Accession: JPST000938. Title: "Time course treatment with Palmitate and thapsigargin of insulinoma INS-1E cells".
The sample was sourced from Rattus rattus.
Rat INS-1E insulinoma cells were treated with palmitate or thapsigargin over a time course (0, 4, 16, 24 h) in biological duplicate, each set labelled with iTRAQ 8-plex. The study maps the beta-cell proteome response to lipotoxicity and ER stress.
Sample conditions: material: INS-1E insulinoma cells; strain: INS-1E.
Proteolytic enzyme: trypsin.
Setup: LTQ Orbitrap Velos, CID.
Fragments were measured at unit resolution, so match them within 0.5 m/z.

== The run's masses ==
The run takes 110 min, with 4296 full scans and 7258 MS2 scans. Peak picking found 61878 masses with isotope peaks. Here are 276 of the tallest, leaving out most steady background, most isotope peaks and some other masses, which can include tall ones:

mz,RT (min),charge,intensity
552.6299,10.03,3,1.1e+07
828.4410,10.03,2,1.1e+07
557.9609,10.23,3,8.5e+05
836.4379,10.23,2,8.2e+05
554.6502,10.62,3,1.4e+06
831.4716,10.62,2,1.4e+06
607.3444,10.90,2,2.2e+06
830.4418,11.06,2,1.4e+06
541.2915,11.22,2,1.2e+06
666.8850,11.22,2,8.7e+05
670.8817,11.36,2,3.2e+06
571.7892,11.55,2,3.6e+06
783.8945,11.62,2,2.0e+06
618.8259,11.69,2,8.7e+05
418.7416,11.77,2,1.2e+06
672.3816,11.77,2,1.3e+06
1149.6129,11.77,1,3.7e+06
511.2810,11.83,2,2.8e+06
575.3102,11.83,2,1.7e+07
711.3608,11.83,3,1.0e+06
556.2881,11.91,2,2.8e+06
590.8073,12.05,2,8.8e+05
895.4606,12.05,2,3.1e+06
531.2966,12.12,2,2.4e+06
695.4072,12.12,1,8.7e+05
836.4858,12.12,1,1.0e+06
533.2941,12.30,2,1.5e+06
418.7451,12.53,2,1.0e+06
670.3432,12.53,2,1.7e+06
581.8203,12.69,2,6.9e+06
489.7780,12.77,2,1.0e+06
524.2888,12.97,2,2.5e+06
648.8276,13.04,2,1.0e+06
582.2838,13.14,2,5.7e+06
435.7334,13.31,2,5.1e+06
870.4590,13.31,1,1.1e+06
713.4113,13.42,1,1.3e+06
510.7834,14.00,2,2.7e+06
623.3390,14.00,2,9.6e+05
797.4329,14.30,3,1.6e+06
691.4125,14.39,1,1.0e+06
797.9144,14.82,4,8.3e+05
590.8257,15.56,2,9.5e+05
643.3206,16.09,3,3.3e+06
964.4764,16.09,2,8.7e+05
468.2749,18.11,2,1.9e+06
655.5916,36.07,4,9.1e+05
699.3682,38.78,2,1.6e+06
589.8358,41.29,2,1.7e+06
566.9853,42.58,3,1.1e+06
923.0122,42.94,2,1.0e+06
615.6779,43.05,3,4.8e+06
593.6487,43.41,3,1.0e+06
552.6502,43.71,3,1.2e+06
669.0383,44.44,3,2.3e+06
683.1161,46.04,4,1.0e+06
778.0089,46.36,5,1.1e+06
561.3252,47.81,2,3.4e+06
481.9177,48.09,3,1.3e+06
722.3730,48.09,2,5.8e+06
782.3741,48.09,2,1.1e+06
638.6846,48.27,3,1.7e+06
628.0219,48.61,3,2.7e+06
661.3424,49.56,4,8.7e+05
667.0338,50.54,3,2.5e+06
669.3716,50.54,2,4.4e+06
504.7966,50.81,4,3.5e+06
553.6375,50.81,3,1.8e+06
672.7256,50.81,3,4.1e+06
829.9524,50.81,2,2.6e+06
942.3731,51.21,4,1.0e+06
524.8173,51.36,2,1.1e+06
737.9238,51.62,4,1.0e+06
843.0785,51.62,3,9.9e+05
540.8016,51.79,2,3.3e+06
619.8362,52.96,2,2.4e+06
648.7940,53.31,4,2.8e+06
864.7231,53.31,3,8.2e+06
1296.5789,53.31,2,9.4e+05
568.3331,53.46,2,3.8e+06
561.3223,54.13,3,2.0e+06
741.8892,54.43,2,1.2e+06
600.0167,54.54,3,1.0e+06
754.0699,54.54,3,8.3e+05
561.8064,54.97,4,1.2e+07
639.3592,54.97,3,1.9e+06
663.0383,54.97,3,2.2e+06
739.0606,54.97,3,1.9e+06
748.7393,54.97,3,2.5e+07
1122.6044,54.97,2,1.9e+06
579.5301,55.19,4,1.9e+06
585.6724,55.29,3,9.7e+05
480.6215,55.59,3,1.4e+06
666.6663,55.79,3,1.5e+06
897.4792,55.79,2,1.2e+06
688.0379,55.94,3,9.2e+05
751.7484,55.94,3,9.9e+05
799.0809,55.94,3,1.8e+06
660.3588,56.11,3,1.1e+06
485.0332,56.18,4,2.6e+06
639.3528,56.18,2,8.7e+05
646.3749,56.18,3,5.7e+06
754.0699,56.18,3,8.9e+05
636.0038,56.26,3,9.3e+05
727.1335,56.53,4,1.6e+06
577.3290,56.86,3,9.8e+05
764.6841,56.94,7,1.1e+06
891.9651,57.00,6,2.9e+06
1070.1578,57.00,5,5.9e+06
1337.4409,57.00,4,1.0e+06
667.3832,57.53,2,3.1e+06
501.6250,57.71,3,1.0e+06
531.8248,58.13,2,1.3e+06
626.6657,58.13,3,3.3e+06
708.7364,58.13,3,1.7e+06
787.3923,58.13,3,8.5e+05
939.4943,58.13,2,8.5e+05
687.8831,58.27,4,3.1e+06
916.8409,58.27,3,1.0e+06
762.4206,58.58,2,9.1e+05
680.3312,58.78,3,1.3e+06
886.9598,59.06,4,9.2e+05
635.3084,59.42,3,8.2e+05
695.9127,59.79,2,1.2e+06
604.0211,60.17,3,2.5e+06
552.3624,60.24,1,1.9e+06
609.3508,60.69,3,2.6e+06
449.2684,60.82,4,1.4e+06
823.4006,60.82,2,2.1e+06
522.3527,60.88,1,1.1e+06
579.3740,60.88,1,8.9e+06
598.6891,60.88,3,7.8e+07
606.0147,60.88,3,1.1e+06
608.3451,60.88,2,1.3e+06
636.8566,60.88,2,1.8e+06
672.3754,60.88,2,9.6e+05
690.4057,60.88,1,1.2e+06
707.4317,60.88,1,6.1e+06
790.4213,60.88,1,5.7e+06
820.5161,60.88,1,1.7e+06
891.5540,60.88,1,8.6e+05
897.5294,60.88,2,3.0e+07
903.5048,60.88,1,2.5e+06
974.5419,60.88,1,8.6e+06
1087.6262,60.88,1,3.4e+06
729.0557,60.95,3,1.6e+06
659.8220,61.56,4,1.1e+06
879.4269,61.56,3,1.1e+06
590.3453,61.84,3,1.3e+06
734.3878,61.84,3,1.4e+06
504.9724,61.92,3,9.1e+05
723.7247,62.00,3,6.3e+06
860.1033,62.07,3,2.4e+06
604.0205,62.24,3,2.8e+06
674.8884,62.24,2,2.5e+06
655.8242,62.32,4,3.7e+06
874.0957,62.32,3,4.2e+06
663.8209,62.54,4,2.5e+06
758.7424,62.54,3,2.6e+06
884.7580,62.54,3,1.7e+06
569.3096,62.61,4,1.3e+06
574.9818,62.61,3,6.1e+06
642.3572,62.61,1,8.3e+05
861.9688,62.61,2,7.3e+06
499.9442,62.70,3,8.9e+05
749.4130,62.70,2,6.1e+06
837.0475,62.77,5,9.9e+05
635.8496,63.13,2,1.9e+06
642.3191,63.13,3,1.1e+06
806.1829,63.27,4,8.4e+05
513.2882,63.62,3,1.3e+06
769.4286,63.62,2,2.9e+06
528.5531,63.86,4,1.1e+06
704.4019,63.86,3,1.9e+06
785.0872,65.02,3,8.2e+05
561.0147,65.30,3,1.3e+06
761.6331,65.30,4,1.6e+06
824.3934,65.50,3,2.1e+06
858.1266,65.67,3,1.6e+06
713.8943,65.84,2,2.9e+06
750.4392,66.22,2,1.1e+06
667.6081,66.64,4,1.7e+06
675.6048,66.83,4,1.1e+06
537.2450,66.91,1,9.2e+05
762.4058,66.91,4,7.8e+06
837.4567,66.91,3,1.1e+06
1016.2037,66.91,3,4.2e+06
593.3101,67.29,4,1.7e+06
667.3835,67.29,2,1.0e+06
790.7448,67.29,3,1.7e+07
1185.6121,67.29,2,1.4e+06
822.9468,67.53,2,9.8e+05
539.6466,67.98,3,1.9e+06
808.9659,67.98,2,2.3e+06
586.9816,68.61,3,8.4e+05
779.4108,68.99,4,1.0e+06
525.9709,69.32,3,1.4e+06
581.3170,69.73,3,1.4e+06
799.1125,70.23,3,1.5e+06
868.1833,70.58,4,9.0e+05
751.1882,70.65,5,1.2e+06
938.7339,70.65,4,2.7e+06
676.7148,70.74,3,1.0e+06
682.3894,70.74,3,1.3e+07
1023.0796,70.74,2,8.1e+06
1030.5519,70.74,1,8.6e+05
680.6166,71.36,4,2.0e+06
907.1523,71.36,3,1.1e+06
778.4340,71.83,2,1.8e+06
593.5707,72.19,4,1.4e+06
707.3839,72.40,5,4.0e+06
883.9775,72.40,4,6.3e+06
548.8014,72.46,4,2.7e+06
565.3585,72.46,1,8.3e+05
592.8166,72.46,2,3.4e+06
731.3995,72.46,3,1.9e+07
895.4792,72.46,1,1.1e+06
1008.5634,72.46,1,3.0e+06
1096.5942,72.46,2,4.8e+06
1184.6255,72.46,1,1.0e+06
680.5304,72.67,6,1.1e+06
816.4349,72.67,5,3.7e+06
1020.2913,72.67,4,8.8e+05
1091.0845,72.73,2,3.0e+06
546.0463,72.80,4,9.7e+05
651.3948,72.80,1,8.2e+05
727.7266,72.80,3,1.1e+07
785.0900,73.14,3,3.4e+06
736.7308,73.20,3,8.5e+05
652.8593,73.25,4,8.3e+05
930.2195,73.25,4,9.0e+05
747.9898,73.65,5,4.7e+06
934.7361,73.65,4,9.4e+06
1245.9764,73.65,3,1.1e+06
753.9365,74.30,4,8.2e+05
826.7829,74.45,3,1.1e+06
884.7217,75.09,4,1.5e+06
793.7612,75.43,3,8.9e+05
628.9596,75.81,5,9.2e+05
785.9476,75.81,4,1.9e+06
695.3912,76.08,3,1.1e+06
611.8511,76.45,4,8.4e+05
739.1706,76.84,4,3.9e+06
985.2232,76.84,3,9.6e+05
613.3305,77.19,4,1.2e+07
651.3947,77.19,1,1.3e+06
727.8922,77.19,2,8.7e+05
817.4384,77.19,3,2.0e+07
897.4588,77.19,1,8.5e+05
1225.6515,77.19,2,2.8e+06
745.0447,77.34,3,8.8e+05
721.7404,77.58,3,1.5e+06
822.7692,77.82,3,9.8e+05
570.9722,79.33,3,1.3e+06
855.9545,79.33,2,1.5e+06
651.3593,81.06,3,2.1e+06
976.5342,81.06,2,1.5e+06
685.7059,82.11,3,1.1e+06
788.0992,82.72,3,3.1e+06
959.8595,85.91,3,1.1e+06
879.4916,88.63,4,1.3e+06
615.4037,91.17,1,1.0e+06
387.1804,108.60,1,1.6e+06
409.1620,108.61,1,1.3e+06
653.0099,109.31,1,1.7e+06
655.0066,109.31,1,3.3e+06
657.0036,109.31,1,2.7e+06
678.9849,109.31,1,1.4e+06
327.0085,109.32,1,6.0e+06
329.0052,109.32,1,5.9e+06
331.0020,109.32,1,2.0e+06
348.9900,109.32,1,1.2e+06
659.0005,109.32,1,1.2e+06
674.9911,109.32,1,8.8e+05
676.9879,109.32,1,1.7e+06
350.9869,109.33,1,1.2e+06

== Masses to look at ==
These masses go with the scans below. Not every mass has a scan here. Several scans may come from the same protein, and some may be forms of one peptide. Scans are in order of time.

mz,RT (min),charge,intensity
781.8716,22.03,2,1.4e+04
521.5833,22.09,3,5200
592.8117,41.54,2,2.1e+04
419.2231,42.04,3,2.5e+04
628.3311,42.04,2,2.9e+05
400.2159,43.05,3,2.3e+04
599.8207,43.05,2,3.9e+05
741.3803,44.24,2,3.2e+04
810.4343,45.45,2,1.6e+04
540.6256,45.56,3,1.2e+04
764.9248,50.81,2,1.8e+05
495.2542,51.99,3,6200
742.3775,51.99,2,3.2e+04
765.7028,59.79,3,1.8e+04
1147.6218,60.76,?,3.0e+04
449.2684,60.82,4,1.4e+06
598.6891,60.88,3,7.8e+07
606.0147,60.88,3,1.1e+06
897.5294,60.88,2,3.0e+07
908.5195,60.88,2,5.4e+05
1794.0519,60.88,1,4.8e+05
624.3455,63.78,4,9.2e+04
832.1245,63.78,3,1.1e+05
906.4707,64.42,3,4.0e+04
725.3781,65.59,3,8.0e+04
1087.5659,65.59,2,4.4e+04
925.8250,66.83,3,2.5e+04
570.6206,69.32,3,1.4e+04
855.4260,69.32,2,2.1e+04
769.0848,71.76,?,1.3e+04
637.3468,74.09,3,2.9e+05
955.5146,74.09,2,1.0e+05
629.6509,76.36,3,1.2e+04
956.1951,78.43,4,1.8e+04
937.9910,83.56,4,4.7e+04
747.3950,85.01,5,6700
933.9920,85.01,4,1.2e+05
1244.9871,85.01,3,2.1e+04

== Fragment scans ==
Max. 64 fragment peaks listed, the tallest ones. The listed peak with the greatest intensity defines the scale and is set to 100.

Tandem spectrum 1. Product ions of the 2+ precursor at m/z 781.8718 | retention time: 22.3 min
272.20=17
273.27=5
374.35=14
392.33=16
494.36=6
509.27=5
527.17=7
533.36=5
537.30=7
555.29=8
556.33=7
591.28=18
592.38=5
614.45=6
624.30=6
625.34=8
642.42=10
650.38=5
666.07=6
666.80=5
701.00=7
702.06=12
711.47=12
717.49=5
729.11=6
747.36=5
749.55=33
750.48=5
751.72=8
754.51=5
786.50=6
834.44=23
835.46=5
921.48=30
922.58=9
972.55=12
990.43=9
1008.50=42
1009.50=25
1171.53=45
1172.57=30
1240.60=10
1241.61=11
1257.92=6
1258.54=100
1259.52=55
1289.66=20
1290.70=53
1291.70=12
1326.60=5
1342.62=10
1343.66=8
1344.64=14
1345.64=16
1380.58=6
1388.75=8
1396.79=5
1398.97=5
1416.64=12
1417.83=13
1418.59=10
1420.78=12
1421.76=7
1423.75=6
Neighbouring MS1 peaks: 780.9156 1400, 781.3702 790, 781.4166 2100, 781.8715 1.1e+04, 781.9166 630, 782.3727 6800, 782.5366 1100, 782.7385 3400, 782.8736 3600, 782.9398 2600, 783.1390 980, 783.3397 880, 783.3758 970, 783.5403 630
Putative peptide: [+304.2054]-SYSSGGED[-18.0106]GYVR
Chance of being right: 85%
Other contenders: anything else (15%)
Fragment matches:
392.33 → b1
494.36 → y4
537.30 → b2-H2O
555.29 → b2
591.28 → y5
592.38 → y5 13C
614.45 → a3
624.30 → b3-H2O
625.34 → b3-NH3
642.42 → b3
711.47 → b4-H2O
786.50 → b5
834.44 → y8
835.46 → y8 13C
921.48 → y9
922.58 → y9 13C
972.55 → b7
990.43 → y10-H2O
1008.50 → y10
1009.50 → y10 13C
1171.53 → y11
1172.57 → y11 13C
1289.66 → b10
1388.75 → b11

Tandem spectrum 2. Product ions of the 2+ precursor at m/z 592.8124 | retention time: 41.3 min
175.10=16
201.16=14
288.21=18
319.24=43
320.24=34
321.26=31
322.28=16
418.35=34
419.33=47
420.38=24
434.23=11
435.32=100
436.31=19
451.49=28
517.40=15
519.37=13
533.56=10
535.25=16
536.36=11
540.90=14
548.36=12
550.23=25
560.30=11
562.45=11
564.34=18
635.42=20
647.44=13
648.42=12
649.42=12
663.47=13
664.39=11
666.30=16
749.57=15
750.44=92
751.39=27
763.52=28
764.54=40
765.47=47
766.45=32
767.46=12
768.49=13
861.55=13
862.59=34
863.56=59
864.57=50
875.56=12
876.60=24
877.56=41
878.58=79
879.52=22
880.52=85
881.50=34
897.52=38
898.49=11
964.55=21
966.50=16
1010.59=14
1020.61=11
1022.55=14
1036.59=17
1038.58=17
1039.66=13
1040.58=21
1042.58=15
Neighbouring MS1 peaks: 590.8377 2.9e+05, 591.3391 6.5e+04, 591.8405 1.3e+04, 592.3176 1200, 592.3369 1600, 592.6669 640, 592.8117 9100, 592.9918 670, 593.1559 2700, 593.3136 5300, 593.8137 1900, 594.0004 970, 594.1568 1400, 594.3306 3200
Putative peptide: [+304.2054]-NSEDFLR
Chance of being right: 65%
Other contenders: anything else (35%)
Fragment matches:
175.10 → y1
288.21 → y2
418.35 → y3-NH3
419.33 → b1
435.32 → y3
436.31 → y3 13C
550.23 → y4
635.42 → b3
750.44 → b4
751.39 → b4 13C
766.45 → y6
767.46 → y6 13C
897.52 → b5
898.49 → b5 13C
1010.59 → b6

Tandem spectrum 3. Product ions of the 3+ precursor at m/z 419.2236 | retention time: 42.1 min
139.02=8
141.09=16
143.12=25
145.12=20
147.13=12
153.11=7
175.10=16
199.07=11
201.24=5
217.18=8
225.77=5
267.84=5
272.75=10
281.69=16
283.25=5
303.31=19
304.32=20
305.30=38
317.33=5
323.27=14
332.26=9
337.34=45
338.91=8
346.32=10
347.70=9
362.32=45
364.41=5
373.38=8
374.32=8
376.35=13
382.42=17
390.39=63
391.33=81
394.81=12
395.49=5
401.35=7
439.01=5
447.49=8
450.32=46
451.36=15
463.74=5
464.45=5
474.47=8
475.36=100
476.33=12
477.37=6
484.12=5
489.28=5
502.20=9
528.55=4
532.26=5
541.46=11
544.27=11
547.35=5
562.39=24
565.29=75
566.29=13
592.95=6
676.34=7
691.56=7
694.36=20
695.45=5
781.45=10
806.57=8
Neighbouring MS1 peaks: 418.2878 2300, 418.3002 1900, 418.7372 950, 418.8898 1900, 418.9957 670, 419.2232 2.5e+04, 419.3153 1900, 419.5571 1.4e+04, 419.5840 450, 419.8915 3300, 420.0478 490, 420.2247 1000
Putative peptide: [+304.2054]-GLSEDFQR
Chance of being right: 99%
Fragment matches:
175.10 → y1
225.77 → y3++
283.25 → y4++
303.31 → y2
337.34 → b4-H2O++
346.32 → b4++
347.70 → y5++
362.32 → b1
391.33 → y6++
394.81 → b5-H2O++
450.32 → y3
451.36 → y3 13C
475.36 → b2
476.33 → b2 13C
532.26 → b7-H2O++
541.46 → b7++
562.39 → b3
565.29 → y4
566.29 → y4 13C
676.34 → y5-H2O
691.56 → b4
694.36 → y5
695.45 → y5 13C
781.45 → y6
806.57 → b5

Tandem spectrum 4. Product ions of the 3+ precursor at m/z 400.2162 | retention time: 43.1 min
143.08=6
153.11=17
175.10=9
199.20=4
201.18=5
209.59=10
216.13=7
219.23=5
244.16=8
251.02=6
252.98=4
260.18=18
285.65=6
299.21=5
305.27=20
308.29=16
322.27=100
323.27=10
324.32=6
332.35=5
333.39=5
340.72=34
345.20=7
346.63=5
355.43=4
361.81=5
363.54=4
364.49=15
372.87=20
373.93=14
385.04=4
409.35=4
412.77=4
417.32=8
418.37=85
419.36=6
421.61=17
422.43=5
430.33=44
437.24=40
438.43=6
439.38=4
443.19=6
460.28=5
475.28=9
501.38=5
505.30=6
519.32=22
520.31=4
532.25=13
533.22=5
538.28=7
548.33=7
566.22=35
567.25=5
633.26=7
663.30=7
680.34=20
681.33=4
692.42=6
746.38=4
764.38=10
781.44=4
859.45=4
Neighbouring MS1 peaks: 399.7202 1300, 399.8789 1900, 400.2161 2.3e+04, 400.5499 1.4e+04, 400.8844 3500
Putative peptide: [+304.2054]-LTNEDFR
Chance of being right: 95%
Fragment matches:
175.10 → y1
260.18 → b2++
305.27 → y2-NH3
322.27 → y2
340.72 → y5++
372.87 → b4-H2O++
418.37 → b1
419.36 → b1 13C
430.33 → b5-H2O++
437.24 → y3
438.43 → y3 13C
501.38 → b2-H2O
519.32 → b2
520.31 → b2 13C
566.22 → y4
567.25 → y4 13C
680.34 → y5
681.33 → y5 13C
764.38 → y6-NH3
781.44 → y6
859.45 → b5-H2O

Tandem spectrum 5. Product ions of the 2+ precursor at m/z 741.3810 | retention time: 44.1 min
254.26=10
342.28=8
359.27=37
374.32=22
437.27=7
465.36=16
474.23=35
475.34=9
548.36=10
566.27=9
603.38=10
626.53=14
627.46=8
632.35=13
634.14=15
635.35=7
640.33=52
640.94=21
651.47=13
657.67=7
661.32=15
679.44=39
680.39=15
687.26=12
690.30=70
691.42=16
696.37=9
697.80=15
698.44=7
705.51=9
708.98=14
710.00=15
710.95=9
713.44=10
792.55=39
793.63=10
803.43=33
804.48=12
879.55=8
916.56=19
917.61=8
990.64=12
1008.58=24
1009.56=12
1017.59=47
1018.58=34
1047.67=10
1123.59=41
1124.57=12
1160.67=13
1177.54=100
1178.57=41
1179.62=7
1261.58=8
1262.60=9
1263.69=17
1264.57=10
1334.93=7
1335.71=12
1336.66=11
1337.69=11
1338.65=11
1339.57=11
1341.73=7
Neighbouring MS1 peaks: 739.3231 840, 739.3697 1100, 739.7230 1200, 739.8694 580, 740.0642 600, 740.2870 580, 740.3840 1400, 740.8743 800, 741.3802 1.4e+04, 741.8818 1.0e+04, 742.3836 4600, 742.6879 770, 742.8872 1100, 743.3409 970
Putative peptide: [+304.2054]-C[+57.0215]TLISEDRPS
Chance of being right: 99%
Fragment matches:
342.28 → y3-NH3
359.27 → y3
437.27 → a1
465.36 → b1
474.23 → y4
475.34 → y4 13C
548.36 → b2-H2O
566.27 → b2
603.38 → y5
640.33 → b8++
651.47 → a3
679.44 → b3
680.39 → b3 13C
690.30 → y6
691.42 → y6 13C
792.55 → b4
793.63 → b4 13C
803.43 → y7
804.48 → y7 13C
879.55 → b5
916.56 → y8
917.61 → y8 13C
990.64 → b6-H2O
1008.58 → b6
1009.56 → b6 13C
1017.59 → y9
1018.58 → y9 13C
1123.59 → b7
1124.57 → b7 13C
1261.58 → b8-H2O
1262.60 → b8-NH3

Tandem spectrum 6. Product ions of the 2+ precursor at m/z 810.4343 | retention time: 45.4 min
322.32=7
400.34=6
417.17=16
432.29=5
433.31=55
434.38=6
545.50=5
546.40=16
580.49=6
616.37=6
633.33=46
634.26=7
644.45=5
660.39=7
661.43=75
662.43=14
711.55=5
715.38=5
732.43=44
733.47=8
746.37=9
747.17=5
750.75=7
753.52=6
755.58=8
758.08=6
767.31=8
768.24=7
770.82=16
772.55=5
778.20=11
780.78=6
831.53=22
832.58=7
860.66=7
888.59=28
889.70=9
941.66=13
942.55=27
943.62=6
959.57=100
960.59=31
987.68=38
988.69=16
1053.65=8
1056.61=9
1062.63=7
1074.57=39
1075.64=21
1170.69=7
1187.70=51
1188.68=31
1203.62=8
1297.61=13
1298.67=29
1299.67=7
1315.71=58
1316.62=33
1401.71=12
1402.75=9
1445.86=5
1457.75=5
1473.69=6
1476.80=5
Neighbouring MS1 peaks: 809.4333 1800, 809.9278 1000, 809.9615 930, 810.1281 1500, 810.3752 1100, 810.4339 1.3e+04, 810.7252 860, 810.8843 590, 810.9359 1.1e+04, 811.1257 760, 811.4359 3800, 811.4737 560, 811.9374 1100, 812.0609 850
Putative peptide: [+304.2054]-QLDQVVSENQR
Chance of being right: 99%
Fragment matches:
400.34 → y3-NH3
417.17 → y3
433.31 → b1
434.38 → b1 13C
546.40 → b2 or y4
616.37 → y5-NH3
633.33 → y5
634.26 → y5 13C
644.45 → b3-NH3
661.43 → b3
662.43 → b3 13C
715.38 → y6-NH3
732.43 → y6
733.47 → y6 13C
772.55 → b4-NH3
831.53 → y7
832.58 → y7 13C
860.66 → a5
888.59 → b5
889.70 → b5 13C
942.55 → y8-NH3
943.62 → y8-NH3 13C
959.57 → y8
960.59 → y8 13C
987.68 → b6
988.69 → b6 13C
1056.61 → b7-H2O or y9-H2O
1074.57 → y9
1075.64 → y9 13C
1170.69 → y10-NH3
1187.70 → y10
1188.68 → y10 13C
1203.62 → b8
1445.86 → b10

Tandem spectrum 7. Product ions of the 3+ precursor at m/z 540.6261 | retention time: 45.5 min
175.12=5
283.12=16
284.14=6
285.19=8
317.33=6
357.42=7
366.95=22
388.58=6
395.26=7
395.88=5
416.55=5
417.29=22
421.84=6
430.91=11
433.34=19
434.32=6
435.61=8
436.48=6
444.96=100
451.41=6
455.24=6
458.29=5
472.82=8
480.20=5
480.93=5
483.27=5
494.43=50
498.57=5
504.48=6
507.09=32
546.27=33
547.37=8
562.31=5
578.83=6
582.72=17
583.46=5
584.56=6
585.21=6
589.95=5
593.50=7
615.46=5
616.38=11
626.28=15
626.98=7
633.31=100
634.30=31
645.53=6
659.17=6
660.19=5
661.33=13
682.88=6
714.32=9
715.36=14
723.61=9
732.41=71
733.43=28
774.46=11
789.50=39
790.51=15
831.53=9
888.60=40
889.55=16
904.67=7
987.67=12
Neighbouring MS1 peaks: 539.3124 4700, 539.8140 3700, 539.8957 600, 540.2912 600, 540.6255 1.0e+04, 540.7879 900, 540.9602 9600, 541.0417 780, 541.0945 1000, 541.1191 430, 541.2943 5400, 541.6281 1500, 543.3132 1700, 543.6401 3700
The same neutral mass as scan 6, at another charge and at about the same time. Shared peaks include that scan's b1, b3, b5, b6, y3, y5, y6 and y7.
Putative peptide: [+304.2054]-QLDQVVSENQR
Chance of being right: 99%
Fragment matches:
175.12 → y1
285.19 → y2-H2O
317.33 → y5++
366.95 → y6++
417.29 → y3
433.34 → b1
434.32 → b1 13C
444.96 → b5++
480.20 → y8++
494.43 → b6++
546.27 → y4
547.37 → y4 13C
633.31 → y5
634.30 → y5 13C
661.33 → b3
715.36 → y6-NH3
723.61 → b10++
732.41 → y6
733.43 → y6 13C
789.50 → b4
790.51 → b4 13C
831.53 → y7
888.60 → b5
889.55 → b5 13C
987.67 → b6

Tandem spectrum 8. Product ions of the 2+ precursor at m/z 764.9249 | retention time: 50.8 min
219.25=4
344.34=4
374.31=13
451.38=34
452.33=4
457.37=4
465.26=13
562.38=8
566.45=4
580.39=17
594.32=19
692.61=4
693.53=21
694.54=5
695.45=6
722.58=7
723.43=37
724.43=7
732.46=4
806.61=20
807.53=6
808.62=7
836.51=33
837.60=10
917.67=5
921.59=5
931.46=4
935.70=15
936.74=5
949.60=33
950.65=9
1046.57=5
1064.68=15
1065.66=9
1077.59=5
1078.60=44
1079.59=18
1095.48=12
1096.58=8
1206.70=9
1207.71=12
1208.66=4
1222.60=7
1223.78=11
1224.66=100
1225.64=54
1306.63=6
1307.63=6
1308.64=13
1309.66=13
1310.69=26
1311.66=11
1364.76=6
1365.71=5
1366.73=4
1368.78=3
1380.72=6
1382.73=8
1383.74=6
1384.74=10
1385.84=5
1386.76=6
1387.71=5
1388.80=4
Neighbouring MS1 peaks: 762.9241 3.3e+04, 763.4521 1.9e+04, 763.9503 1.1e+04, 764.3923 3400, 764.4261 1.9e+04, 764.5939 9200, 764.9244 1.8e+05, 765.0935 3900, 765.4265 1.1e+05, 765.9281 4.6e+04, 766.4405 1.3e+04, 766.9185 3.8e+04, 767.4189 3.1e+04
Putative peptide: [+304.2054]-C[+57.0215]EELLEK[+304.2054]
Chance of being right: 65%
Other contenders: [+304.2054]-C[+57.0215]EELIEK[+304.2054] (35%)
Leucine and isoleucine cannot be told apart here.
Fragment matches (top candidate):
451.38 → y1
452.33 → y1 13C
465.26 → b1
562.38 → y2-H2O
566.45 → a2
580.39 → y2
594.32 → b2
693.53 → y3
694.54 → y3 13C
695.45 → a3
723.43 → b3
724.43 → b3 13C
806.61 → y4
807.53 → y4 13C
836.51 → b4
837.60 → b4 13C
917.67 → y5-H2O
921.59 → a5
931.46 → b5-H2O
935.70 → y5
936.74 → y5 13C
949.60 → b5
950.65 → b5 13C
1064.68 → y6
1065.66 → y6 13C
1078.60 → b6
1079.59 → b6 13C

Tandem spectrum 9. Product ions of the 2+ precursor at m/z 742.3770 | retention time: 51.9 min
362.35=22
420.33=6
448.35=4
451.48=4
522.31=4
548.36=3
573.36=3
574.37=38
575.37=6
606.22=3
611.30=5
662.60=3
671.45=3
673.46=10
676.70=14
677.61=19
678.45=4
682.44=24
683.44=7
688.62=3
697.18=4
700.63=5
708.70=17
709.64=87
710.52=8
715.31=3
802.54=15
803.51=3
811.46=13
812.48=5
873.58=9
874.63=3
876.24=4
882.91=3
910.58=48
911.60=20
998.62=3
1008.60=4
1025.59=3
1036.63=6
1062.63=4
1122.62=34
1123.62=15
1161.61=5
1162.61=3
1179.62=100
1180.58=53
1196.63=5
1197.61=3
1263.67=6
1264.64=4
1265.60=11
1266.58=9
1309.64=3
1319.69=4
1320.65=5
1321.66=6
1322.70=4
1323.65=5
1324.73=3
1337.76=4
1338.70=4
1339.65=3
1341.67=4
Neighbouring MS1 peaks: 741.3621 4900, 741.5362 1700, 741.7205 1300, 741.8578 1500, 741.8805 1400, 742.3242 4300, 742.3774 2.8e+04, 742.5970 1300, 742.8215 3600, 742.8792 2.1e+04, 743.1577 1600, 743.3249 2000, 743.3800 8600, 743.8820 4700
Putative peptide: [+304.2054]-GPDVEAYC[+57.0215]LR
Chance of being right: 99%
Fragment matches:
362.35 → b1
448.35 → y3
574.37 → b3
575.37 → b3 13C
611.30 → y4
673.46 → b4
682.44 → y5
683.44 → y5 13C
802.54 → b5
803.51 → b5 13C
811.46 → y6
812.48 → y6 13C
873.58 → b6
874.63 → b6 13C
910.58 → y7
911.60 → y7 13C
1025.59 → y8
1036.63 → b7
1122.62 → y9
1123.62 → y9 13C
1196.63 → b8
1197.61 → b8 13C
1309.64 → b9

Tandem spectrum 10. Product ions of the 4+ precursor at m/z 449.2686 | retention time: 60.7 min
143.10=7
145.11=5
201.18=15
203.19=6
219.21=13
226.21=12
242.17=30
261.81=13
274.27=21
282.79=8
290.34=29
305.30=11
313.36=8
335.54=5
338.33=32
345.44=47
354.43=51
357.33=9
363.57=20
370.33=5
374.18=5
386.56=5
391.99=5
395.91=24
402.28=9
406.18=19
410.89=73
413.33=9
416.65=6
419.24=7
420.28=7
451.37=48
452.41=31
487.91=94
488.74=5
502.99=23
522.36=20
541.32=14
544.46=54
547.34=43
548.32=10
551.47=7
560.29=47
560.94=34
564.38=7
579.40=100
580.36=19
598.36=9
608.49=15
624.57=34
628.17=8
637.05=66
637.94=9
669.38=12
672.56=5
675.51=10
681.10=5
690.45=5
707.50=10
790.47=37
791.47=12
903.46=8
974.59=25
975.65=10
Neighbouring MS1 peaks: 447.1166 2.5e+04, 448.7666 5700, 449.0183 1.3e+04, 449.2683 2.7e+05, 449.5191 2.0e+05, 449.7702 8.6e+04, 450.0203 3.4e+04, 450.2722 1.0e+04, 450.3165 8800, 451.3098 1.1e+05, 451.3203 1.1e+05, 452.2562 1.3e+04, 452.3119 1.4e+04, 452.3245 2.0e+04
Putative peptide: [+304.2054]-ELQDLALQGAK[+304.2054]
Chance of being right: 99%
Fragment matches:
226.21 → y1++
261.81 → y2++
290.34 → y3++
354.43 → y4++
395.91 → b4++
410.89 → y5++
451.37 → y1
487.91 → b6++
502.99 → y7++
522.36 → y2
544.46 → b7++
547.34 → b2
548.32 → b2 13C
551.47 → y8-H2O++
560.29 → y8++
579.40 → y3
580.36 → y3 13C
608.49 → b8++
624.57 → y9++
637.05 → b9++
675.51 → b3
681.10 → y10++
690.45 → y4-NH3
707.50 → y4
790.47 → b4
791.47 → b4 13C
903.46 → b5
974.59 → b6
975.65 → b6 13C

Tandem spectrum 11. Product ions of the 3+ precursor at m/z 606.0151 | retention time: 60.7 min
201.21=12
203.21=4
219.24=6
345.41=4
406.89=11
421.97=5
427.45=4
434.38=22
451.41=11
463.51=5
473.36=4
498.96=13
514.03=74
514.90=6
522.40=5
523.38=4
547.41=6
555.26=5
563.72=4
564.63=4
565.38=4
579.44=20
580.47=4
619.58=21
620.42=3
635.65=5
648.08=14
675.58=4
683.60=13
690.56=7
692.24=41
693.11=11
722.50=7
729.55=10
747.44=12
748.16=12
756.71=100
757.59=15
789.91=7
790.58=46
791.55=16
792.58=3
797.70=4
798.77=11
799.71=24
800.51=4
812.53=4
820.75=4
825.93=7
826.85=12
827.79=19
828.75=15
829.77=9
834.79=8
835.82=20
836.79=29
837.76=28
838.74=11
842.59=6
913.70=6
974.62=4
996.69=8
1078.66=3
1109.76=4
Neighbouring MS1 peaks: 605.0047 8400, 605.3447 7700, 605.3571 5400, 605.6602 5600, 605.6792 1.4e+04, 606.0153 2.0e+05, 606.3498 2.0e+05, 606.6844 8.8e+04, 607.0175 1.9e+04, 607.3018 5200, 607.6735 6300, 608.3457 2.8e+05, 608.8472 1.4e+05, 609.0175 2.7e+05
Putative peptide: none found

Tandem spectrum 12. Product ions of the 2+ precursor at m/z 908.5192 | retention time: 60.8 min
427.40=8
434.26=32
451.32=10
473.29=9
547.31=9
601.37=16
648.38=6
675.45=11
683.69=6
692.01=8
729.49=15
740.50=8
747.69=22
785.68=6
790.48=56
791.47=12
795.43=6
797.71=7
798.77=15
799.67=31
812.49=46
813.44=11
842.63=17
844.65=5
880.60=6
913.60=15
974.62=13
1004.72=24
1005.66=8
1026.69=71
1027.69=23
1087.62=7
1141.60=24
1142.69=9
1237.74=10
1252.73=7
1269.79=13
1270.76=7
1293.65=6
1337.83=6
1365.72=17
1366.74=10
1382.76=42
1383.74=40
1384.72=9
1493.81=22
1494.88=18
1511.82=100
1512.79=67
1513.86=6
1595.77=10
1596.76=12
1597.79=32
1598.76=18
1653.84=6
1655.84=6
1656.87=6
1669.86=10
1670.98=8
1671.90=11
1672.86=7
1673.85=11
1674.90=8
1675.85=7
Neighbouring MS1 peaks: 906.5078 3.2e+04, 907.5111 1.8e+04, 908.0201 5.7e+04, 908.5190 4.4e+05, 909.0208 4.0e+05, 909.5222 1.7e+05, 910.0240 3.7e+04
Putative peptide: unassigned

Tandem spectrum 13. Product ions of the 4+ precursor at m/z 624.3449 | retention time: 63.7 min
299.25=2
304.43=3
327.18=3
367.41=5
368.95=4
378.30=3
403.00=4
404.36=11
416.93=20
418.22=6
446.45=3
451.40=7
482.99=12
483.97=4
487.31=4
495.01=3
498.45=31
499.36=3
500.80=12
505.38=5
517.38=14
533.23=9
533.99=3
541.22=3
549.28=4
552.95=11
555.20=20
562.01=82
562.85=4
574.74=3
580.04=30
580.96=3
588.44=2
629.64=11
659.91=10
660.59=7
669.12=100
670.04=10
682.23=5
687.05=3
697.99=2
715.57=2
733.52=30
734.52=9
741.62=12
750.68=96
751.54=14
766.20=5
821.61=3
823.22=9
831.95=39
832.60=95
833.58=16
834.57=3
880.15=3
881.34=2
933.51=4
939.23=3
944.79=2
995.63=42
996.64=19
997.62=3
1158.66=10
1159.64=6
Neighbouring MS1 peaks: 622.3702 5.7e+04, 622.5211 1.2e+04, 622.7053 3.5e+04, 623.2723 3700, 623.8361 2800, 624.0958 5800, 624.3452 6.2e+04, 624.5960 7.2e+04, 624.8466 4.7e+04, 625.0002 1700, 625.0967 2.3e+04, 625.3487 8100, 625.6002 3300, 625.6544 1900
Putative peptide: [+304.2054]-VITDVYYVDGTEVERK[+304.2054]
Chance of being right: 99%
Fragment matches:
404.36 → b1
416.93 → b5++
451.40 → y1
482.99 → y5++
498.45 → b6++
500.80 → y10+++
517.38 → b2
555.20 → y11+++
562.01 → y7++
580.04 → b7++
629.64 → b8++
659.91 → y9-H2O++
669.12 → y9++
687.05 → b9++
733.52 → b4
734.52 → b4 13C
741.62 → y10-H2O++
750.68 → y10++
823.22 → y11-H2O++
831.95 → y11++
832.60 → b5
833.58 → b5 13C
880.15 → b13++
939.23 → y13++
995.63 → b6
996.64 → b6 13C
1158.66 → b7
1159.64 → b7 13C

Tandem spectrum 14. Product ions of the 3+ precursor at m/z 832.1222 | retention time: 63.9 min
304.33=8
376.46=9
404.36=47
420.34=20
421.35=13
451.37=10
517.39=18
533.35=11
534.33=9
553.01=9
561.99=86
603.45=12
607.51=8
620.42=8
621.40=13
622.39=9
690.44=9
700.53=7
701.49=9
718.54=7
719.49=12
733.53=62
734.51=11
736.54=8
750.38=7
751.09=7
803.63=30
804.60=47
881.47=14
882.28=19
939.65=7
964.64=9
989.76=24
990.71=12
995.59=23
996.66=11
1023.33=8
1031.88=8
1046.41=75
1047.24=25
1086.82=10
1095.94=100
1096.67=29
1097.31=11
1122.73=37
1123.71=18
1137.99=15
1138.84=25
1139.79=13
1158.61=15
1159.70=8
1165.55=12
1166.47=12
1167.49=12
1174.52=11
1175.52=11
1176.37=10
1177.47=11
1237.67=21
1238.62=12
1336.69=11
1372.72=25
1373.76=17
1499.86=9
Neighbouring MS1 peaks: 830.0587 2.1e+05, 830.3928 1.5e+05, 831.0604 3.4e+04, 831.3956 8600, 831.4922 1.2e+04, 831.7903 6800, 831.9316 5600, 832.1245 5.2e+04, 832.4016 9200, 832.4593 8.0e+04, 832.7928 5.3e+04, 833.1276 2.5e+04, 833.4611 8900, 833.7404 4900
The same neutral mass as scan 13, at another charge and at about the same time. Shared peaks include scan 13's b1, b2, b4, b6, b7, y1, y7++ and y10++.
Putative peptide: [+304.2054]-VITDVYYVDGTEVERK[+304.2054]
Chance of being right: 99%
Fragment matches:
304.33 → y2++
404.36 → b1
451.37 → y1
517.39 → b2
533.35 → y6++
561.99 → y7++
607.51 → y2
620.42 → b8-H2O++ or y13-H2O+++
718.54 → y3-H2O
719.49 → y3-NH3
733.53 → b4
734.51 → b4 13C
736.54 → y3
750.38 → y10++
881.47 → y12++
964.64 → y5
989.76 → y14++
995.59 → b6
996.66 → b6 13C
1046.41 → y15++
1122.73 → y7
1123.71 → y7 13C
1158.61 → b7
1159.70 → b7 13C
1237.67 → y8
1238.62 → y8 13C
1336.69 → y9
1372.72 → b9
1373.76 → b9 13C
1499.86 → y10

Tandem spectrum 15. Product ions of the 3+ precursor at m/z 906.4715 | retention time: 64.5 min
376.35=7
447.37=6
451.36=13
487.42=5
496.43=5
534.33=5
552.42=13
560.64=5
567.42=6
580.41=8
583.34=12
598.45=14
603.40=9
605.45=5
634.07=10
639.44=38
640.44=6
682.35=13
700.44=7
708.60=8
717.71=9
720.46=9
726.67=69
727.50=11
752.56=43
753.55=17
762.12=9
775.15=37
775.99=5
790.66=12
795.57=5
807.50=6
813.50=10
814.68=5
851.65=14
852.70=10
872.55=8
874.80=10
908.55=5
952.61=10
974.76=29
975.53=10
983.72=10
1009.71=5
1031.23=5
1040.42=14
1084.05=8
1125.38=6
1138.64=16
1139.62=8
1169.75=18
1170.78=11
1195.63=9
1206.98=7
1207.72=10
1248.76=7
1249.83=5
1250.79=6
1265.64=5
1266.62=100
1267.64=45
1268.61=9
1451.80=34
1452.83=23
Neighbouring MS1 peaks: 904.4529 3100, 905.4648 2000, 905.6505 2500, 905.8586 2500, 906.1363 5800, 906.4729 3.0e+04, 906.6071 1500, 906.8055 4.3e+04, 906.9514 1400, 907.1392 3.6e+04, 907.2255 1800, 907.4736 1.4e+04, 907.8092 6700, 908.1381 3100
Putative peptide: [+304.2054]-AASADSTTEGAPT[-18.0106]DGFTVLSTK[+304.2054]
Chance of being right: 45%
Other contenders: [+304.2054]-AASADSTTEGAPTD[-18.0106]GFTVLSTK[+304.2054] (30%); [+304.2054]-AASADSTTEGAPTDGFT[-18.0106]VLSTK[+304.2054] (5%); anything else (20%)
Positional isomers that this scan does not fully resolve.
Fragment matches (top candidate):
376.35 → b1
447.37 → b2
451.36 → y1
534.33 → b3
552.42 → y2
598.45 → b10++
605.45 → b4
634.07 → b11++
639.44 → y3
640.44 → y3 13C
682.35 → b12++
720.46 → b5
726.67 → y11++
752.56 → y4
753.55 → y4 13C
762.12 → y12++
790.66 → y13++
807.50 → b6
851.65 → y5
908.55 → b7
952.61 → y6
974.76 → b18-H2O++
983.72 → b18++
1031.23 → b19-H2O++
1040.42 → b19++
1138.64 → b9
1139.62 → b9 13C
1195.63 → b10
1266.62 → b11
1267.64 → b11 13C
1451.80 → y11
1452.83 → y11 13C

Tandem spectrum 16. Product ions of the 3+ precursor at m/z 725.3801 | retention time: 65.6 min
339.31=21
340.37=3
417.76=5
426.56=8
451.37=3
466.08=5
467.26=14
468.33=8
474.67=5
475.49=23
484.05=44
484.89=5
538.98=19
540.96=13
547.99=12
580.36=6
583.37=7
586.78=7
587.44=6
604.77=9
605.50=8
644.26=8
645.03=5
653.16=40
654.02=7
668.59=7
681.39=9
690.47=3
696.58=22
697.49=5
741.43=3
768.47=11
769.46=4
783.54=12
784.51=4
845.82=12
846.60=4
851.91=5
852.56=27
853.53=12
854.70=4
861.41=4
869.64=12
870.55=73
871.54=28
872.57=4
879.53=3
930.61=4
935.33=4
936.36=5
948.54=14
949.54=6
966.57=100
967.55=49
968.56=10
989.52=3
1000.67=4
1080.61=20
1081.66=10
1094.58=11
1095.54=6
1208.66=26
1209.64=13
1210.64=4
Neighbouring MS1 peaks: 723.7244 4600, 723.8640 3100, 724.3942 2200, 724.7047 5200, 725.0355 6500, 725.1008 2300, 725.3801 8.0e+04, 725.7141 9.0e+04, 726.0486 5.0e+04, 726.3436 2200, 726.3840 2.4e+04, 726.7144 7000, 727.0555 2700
Putative peptide: [+304.2054]-YDLSSPIQPTSTLYER
Chance of being right: 99%
Fragment matches:
467.26 → y3
484.05 → y8++
538.98 → y9-H2O++
540.96 → b7++
547.99 → y9++
580.36 → y4
583.37 → b2
604.77 → b8++ or y10++
653.16 → y11++
681.39 → y5
696.58 → y12++ or b3
768.47 → y6
769.46 → y6 13C
783.54 → b4
784.51 → b4 13C
852.56 → b5-H2O
853.53 → b5-H2O 13C
869.64 → y7
870.55 → b5
871.54 → b5 13C
948.54 → y8-H2O
966.57 → y8
1000.67 → b15++
1080.61 → b7
1081.66 → b7 13C
1094.58 → y9
1095.54 → y9 13C
1208.66 → b8
1209.64 → b8 13C

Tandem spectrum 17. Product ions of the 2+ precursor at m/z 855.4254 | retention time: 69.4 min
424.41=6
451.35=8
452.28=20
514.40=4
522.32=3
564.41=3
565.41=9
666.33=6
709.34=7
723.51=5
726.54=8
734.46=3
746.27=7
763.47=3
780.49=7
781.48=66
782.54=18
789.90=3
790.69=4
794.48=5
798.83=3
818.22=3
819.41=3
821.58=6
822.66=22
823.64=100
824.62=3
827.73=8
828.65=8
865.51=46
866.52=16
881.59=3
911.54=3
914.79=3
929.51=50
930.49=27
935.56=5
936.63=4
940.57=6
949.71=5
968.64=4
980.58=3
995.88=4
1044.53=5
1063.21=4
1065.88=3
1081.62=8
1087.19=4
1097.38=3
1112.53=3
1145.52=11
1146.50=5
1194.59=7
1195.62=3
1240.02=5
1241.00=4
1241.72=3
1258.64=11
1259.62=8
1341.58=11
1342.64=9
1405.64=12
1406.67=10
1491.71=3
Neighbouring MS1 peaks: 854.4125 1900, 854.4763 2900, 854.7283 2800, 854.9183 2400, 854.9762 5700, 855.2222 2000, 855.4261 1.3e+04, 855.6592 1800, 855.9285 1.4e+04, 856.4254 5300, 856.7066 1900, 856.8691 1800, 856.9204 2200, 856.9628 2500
Putative peptide: [+304.2054]-FITDPAYFM[+15.9949]ER
Chance of being right: 99%
Fragment matches:
424.41 → a1
451.35 → y3
452.28 → b1
565.41 → b2
666.33 → b3
763.47 → b4-H2O
781.48 → b4
782.54 → b4 13C
911.54 → y7-H2O
929.51 → y7
930.49 → y7 13C
949.71 → b6
1044.53 → y8
1112.53 → b7
1145.52 → y9
1146.50 → y9 13C
1241.72 → b8-H2O
1258.64 → y10

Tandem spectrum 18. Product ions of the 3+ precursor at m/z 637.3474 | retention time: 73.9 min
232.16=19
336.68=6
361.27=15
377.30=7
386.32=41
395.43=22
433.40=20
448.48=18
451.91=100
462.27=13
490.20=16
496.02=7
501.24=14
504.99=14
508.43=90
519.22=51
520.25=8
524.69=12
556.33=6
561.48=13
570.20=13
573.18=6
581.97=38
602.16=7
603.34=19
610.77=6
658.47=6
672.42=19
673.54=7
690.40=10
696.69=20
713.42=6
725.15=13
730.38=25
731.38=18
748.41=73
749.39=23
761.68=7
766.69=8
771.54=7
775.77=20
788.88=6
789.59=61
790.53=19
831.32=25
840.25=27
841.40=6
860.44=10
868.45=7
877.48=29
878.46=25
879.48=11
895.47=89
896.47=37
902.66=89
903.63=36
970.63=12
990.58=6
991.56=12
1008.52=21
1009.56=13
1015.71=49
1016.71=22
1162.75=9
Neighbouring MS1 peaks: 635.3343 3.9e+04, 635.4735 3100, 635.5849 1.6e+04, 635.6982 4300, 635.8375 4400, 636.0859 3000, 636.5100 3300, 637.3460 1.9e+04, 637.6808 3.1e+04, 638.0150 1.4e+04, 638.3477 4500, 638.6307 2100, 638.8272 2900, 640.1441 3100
Putative peptide: [+304.2054]-QGLSVLLFNDGTEGR
Chance of being right: 99%
Fragment matches:
232.16 → y2
361.27 → y3
395.43 → b5++
433.40 → b1
448.48 → y8++
451.91 → b6++
462.27 → y4
496.02 → y9-H2O++
501.24 → y5-H2O
504.99 → y9++
508.43 → b7++
519.22 → y5
520.25 → y5 13C
561.48 → y10++
581.97 → b8++
603.34 → b3
610.77 → y11++
672.42 → b4-H2O
690.40 → b4
696.69 → b10++
725.15 → b11++
730.38 → y7-H2O or y14-H2O++
748.41 → y7
749.39 → y7 13C
766.69 → b12-H2O++
771.54 → b5-H2O
775.77 → b12++
789.59 → b5
790.53 → b5 13C
840.25 → b13++
868.45 → b14++
877.48 → y8-H2O
895.47 → y8
896.47 → y8 13C
902.66 → b6
903.63 → b6 13C
990.58 → y9-H2O
991.56 → y9-NH3
1008.52 → y9
1009.56 → y9 13C
1015.71 → b7
1016.71 → b7 13C
1162.75 → b8

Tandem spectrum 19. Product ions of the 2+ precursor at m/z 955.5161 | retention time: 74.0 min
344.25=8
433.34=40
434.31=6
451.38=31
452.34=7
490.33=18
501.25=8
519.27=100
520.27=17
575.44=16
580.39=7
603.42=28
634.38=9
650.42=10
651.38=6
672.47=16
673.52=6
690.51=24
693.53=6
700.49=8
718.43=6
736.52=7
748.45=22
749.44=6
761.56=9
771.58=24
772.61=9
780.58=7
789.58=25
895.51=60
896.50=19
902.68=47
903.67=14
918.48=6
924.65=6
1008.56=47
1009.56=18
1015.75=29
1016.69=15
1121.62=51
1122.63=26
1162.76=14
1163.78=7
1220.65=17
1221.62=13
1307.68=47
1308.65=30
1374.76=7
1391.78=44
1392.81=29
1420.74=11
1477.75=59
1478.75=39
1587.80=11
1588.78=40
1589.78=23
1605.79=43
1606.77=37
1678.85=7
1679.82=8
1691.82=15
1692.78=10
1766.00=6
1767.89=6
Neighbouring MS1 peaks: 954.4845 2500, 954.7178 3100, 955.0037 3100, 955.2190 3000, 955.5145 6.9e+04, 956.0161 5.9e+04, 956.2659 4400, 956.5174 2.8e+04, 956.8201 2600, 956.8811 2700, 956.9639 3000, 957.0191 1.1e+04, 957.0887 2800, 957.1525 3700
The same neutral mass as scan 18, at another charge and at about the same time. Recurring here: that scan's b5, b6, b7, b8, y5, y7, y8 and y9.
Putative peptide: [+304.2054]-QGLSVLLFNDGTEGR
Chance of being right: 99%
Fragment matches:
344.25 → y3-NH3
433.34 → b1
434.31 → b1 13C
490.33 → b2
501.25 → y5-H2O
519.27 → y5
520.27 → y5 13C
575.44 → a3
603.42 → b3
634.38 → y6
672.47 → b4-H2O
690.51 → b4
748.45 → y7
749.44 → y7 13C
761.56 → a5
771.58 → b5-H2O
789.58 → b5
895.51 → y8
896.50 → y8 13C
902.68 → b6
903.67 → b6 13C
1008.56 → y9
1009.56 → y9 13C
1015.75 → b7
1016.69 → b7 13C
1121.62 → y10
1122.63 → y10 13C
1162.76 → b8
1163.78 → b8 13C
1220.65 → y11
1221.62 → y11 13C
1307.68 → y12
1308.65 → y12 13C
1374.76 → b10-NH3
1391.78 → b10
1392.81 → b10 13C
1420.74 → y13
1477.75 → y14
1478.75 → y14 13C
1678.85 → b13
1679.82 → b13 13C

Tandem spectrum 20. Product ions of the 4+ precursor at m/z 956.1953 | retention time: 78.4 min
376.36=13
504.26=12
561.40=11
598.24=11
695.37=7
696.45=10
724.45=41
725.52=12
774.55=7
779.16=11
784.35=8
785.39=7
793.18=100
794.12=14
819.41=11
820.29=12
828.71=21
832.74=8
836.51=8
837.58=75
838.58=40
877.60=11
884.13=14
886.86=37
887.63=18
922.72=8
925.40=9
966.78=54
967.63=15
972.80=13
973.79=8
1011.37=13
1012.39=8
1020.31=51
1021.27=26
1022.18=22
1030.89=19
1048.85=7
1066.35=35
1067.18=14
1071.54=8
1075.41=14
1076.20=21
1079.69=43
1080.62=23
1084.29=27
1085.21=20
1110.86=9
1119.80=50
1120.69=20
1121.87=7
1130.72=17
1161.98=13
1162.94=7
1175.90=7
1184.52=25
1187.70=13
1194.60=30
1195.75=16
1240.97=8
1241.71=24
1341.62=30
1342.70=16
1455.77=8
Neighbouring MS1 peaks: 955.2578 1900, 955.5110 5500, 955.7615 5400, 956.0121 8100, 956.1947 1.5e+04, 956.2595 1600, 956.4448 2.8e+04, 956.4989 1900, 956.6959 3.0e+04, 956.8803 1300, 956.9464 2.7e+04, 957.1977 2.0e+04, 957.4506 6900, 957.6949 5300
Putative peptide: [+304.2054]-AGAGYILEDFNEAQC[+57.0215]NTAYQC[+57.0215]LLIADQH[+15.9949]C[+57.0215]R
Chance of being right: 35%
Other contenders: anything else (65%)
Fragment matches:
376.36 → b1
504.26 → b3
561.40 → b4
598.24 → y4-H2O or b9++
696.45 → a5
724.45 → b5
725.52 → b5 13C
784.35 → y6-H2O
793.18 → b12++
832.74 → y13++
837.58 → b6
838.58 → b6 13C
972.80 → b15++
1020.31 → y16++
1079.69 → b8
1080.62 → b8 13C
1084.29 → y17++
1119.80 → y18++
1130.72 → y28+++
1194.60 → b9
1195.75 → b9 13C
1240.97 → y20++
1455.77 → b11

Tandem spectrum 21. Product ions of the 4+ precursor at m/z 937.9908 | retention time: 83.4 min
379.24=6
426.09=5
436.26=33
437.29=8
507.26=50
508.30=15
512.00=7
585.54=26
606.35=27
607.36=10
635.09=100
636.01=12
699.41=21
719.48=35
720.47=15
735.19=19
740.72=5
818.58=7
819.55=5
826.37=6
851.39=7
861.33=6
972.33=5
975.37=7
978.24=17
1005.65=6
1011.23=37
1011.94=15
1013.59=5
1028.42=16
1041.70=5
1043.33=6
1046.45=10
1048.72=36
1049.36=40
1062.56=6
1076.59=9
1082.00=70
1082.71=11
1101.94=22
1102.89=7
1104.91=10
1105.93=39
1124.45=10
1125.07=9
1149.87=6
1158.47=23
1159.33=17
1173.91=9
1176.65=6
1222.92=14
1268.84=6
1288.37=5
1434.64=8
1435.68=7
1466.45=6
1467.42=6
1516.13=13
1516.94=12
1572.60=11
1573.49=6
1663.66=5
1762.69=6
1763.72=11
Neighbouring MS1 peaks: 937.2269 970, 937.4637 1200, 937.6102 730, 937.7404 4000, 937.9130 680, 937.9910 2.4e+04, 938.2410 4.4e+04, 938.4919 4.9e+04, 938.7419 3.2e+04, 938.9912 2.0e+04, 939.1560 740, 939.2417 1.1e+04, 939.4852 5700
Putative peptide: [+304.2054]-K[+304.2054]ITAFVP[+15.9949]NDGC[+57.0215]LNFIEENDEVLVAGFGR
Chance of being right: 55%
Other contenders: anything else (45%)
Fragment matches:
379.24 → y3
426.09 → b2++
436.26 → y4
437.29 → y4 13C
507.26 → y5
508.30 → y5 13C
512.00 → b4++
585.54 → b5++
606.35 → y6
607.36 → y6 13C
635.09 → b6++
719.48 → y7
720.47 → y7 13C
818.58 → y8
1005.65 → b4-NH3
1028.42 → b13++
1041.70 → y18++
1062.56 → y10
1101.94 → b14++
1158.47 → b15++ or y11-H2O
1176.65 → y11
1222.92 → b16++
1268.84 → b6
1434.64 → y13
1435.68 → y13 13C
1466.45 → b20++
1516.13 → b21++
1572.60 → b22++

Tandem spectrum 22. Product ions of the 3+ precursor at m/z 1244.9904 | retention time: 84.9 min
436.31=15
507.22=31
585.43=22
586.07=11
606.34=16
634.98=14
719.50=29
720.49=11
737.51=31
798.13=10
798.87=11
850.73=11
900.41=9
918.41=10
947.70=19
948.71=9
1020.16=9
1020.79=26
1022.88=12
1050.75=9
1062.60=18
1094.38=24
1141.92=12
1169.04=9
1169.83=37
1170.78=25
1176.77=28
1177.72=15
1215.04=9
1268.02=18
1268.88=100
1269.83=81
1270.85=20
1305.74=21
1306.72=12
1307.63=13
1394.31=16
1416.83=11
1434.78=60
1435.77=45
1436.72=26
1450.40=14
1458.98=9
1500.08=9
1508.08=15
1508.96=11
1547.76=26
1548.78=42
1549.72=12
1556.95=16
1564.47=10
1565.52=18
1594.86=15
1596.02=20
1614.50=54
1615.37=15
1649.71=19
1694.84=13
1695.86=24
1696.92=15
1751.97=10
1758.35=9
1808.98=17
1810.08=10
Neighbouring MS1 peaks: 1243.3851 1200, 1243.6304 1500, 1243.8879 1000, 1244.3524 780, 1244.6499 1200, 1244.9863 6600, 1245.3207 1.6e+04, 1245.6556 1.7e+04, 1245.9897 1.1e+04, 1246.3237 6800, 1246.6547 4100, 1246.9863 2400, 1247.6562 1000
Putative peptide: [+304.2054]-K[+304.2054]ITAFVPNDGC[+57.0215]LNFIEENDEVLVAGFGR
Chance of being right: 99%
Fragment matches:
436.31 → y4
507.22 → y5
585.43 → b5++
606.34 → y6
634.98 → b6++
719.50 → y7
720.49 → y7 13C
737.51 → b1
798.13 → b9++
850.73 → b2
947.70 → y9
948.71 → y9 13C
1020.16 → b13++
1022.88 → b4
1062.60 → y10
1169.83 → b5
1170.78 → b5 13C
1176.77 → y11
1177.72 → y11 13C
1215.04 → b16++
1268.88 → b6
1269.83 → b6 13C
1305.74 → y12
1306.72 → y12 13C
1416.83 → y13-H2O
1434.78 → y13
1435.77 → y13 13C
1508.08 → b21++
1547.76 → y14
1564.47 → b22++
1649.71 → b24++
1694.84 → y15
1808.98 → y16
1810.08 → y16 13C

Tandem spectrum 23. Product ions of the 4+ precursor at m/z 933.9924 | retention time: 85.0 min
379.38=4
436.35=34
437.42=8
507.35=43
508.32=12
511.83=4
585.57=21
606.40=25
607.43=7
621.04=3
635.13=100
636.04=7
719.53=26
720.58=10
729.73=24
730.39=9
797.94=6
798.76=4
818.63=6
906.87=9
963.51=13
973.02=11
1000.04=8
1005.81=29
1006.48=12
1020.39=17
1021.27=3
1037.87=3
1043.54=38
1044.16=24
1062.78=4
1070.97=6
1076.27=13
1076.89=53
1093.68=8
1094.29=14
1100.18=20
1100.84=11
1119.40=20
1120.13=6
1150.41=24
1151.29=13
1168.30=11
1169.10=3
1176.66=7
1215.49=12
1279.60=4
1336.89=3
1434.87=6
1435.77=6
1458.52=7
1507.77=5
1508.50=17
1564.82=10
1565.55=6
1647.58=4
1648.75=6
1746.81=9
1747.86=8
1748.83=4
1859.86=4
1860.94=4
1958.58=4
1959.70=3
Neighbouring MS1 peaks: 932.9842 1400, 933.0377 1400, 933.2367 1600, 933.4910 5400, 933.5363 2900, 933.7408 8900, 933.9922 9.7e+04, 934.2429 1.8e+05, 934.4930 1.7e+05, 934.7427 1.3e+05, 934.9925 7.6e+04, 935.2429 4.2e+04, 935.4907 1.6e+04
Same neutral mass as scan 22, in a different charge state and at about the same time. Shared peaks include that scan's b21++, y4, y5, y6, y7, y10, y11 and y13.
Putative peptide: [+304.2054]-K[+304.2054]ITAFVPNDGC[+57.0215]LNFIEENDEVLVAGFGR
Chance of being right: 99%
Fragment matches:
379.38 → y3
436.35 → y4
437.42 → y4 13C
507.35 → y5
508.32 → y5 13C
511.83 → b4++
585.57 → b5++
606.40 → y6
607.43 → y6 13C
635.13 → b6++
719.53 → y7
720.58 → y7 13C
797.94 → b9++
818.63 → y8
906.87 → b11++
963.51 → b12++
1005.81 → b4-NH3
1020.39 → b13++
1062.78 → y10
1093.68 → b14++
1150.41 → b15++
1176.66 → y11
1279.60 → b17++
1434.87 → y13
1435.77 → y13 13C
1458.52 → b20++
1507.77 → b21++

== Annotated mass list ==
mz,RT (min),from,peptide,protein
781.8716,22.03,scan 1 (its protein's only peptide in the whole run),[+304.2054]-SYSSGGED[-18.0106]GYVR,Eif3i (rests on one peptide)
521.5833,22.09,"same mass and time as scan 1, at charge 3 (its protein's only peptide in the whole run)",[+304.2054]-SYSSGGED[-18.0106]GYVR,Eif3i (rests on one peptide)
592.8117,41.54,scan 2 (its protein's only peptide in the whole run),[+304.2054]-NSEDFLR (uncertain),"TBC domain-containing protein kinase-like protein (A6HVT6), if the peptide is right (rests on one peptide)"
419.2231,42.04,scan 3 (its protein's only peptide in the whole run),[+304.2054]-GLSEDFQR,Ncdn (rests on one peptide)
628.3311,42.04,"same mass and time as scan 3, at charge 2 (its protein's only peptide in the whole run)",[+304.2054]-GLSEDFQR,Ncdn (rests on one peptide)
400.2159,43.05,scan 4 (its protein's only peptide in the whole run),[+304.2054]-LTNEDFR,Ik (rests on one peptide)
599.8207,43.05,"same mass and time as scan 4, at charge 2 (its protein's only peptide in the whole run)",[+304.2054]-LTNEDFR,Ik (rests on one peptide)
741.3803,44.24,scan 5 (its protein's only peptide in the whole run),[+304.2054]-C[+57.0215]TLISEDRPS,Lipt2 (rests on one peptide)
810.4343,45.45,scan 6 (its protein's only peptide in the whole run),[+304.2054]-QLDQVVSENQR,Atf6 (rests on one peptide)
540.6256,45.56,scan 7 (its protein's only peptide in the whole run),[+304.2054]-QLDQVVSENQR,Atf6 (rests on one peptide)
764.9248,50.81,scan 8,[+304.2054]-C[+57.0215]EELLEK[+304.2054] (I or L uncertain),Macroh2a1 (or a close relative)
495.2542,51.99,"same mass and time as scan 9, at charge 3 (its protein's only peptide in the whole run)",[+304.2054]-GPDVEAYC[+57.0215]LR,Tmem9b (rests on one peptide)
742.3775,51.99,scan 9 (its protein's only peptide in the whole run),[+304.2054]-GPDVEAYC[+57.0215]LR,Tmem9b (rests on one peptide)
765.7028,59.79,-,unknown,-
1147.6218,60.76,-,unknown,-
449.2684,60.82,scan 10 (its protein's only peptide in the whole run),[+304.2054]-ELQDLALQGAK[+304.2054],Chga (rests on one peptide)
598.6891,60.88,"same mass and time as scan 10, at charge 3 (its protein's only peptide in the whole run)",[+304.2054]-ELQDLALQGAK[+304.2054],Chga (rests on one peptide)
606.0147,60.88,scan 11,unknown,-
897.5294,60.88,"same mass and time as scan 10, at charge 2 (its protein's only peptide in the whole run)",[+304.2054]-ELQDLALQGAK[+304.2054],Chga (rests on one peptide)
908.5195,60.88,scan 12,unknown,-
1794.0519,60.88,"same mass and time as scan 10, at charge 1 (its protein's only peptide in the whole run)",[+304.2054]-ELQDLALQGAK[+304.2054],Chga (rests on one peptide)
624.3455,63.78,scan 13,[+304.2054]-VITDVYYVDGTEVERK[+304.2054],Tp53bp1
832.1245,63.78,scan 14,[+304.2054]-VITDVYYVDGTEVERK[+304.2054],Tp53bp1
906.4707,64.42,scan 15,[+304.2054]-AASADSTTEGAPT[-18.0106]DGFTVLSTK[+304.2054] (site uncertain),Macroh2a1
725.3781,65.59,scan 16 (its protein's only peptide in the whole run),[+304.2054]-YDLSSPIQPTSTLYER,Tmem214 (rests on one peptide)
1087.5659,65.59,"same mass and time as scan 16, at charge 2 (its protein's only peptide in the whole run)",[+304.2054]-YDLSSPIQPTSTLYER,Tmem214 (rests on one peptide)
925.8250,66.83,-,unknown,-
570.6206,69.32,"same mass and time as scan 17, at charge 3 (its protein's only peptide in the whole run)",[+304.2054]-FITDPAYFM[+15.9949]ER,Hap1 (rests on one peptide)
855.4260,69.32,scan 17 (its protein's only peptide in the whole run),[+304.2054]-FITDPAYFM[+15.9949]ER,Hap1 (rests on one peptide)
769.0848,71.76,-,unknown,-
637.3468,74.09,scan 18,[+304.2054]-QGLSVLLFNDGTEGR,Pgm3
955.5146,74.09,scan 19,[+304.2054]-QGLSVLLFNDGTEGR,Pgm3
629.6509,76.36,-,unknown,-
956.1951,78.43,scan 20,[+304.2054]-AGAGYILEDFNEAQC[+57.0215]NTAYQC[+57.0215]LLIADQH[+15.9949]C[+57.0215]R (only a guess),"Tp53bp1, if the peptide is right"
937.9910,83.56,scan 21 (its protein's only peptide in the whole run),[+304.2054]-K[+304.2054]ITAFVP[+15.9949]NDGC[+57.0215]LNFIEENDEVLVAGFGR (uncertain),"Rps23, if the peptide is right (rests on one peptide)"
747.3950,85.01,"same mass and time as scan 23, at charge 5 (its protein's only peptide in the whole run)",[+304.2054]-K[+304.2054]ITAFVPNDGC[+57.0215]LNFIEENDEVLVAGFGR,Rps23 (rests on one peptide)
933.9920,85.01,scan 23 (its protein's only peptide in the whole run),[+304.2054]-K[+304.2054]ITAFVPNDGC[+57.0215]LNFIEENDEVLVAGFGR,Rps23 (rests on one peptide)
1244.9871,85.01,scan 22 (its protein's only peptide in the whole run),[+304.2054]-K[+304.2054]ITAFVPNDGC[+57.0215]LNFIEENDEVLVAGFGR,Rps23 (rests on one peptide)

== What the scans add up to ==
- Scans 8 and 15: 2 peptides of Core histone macro-H2A.1 (Macroh2a1, Q02874, Rattus norvegicus). These scans cover residues 167-188 and 282-288 of its 368 residues. 1 of the peptides could also come from a close relative.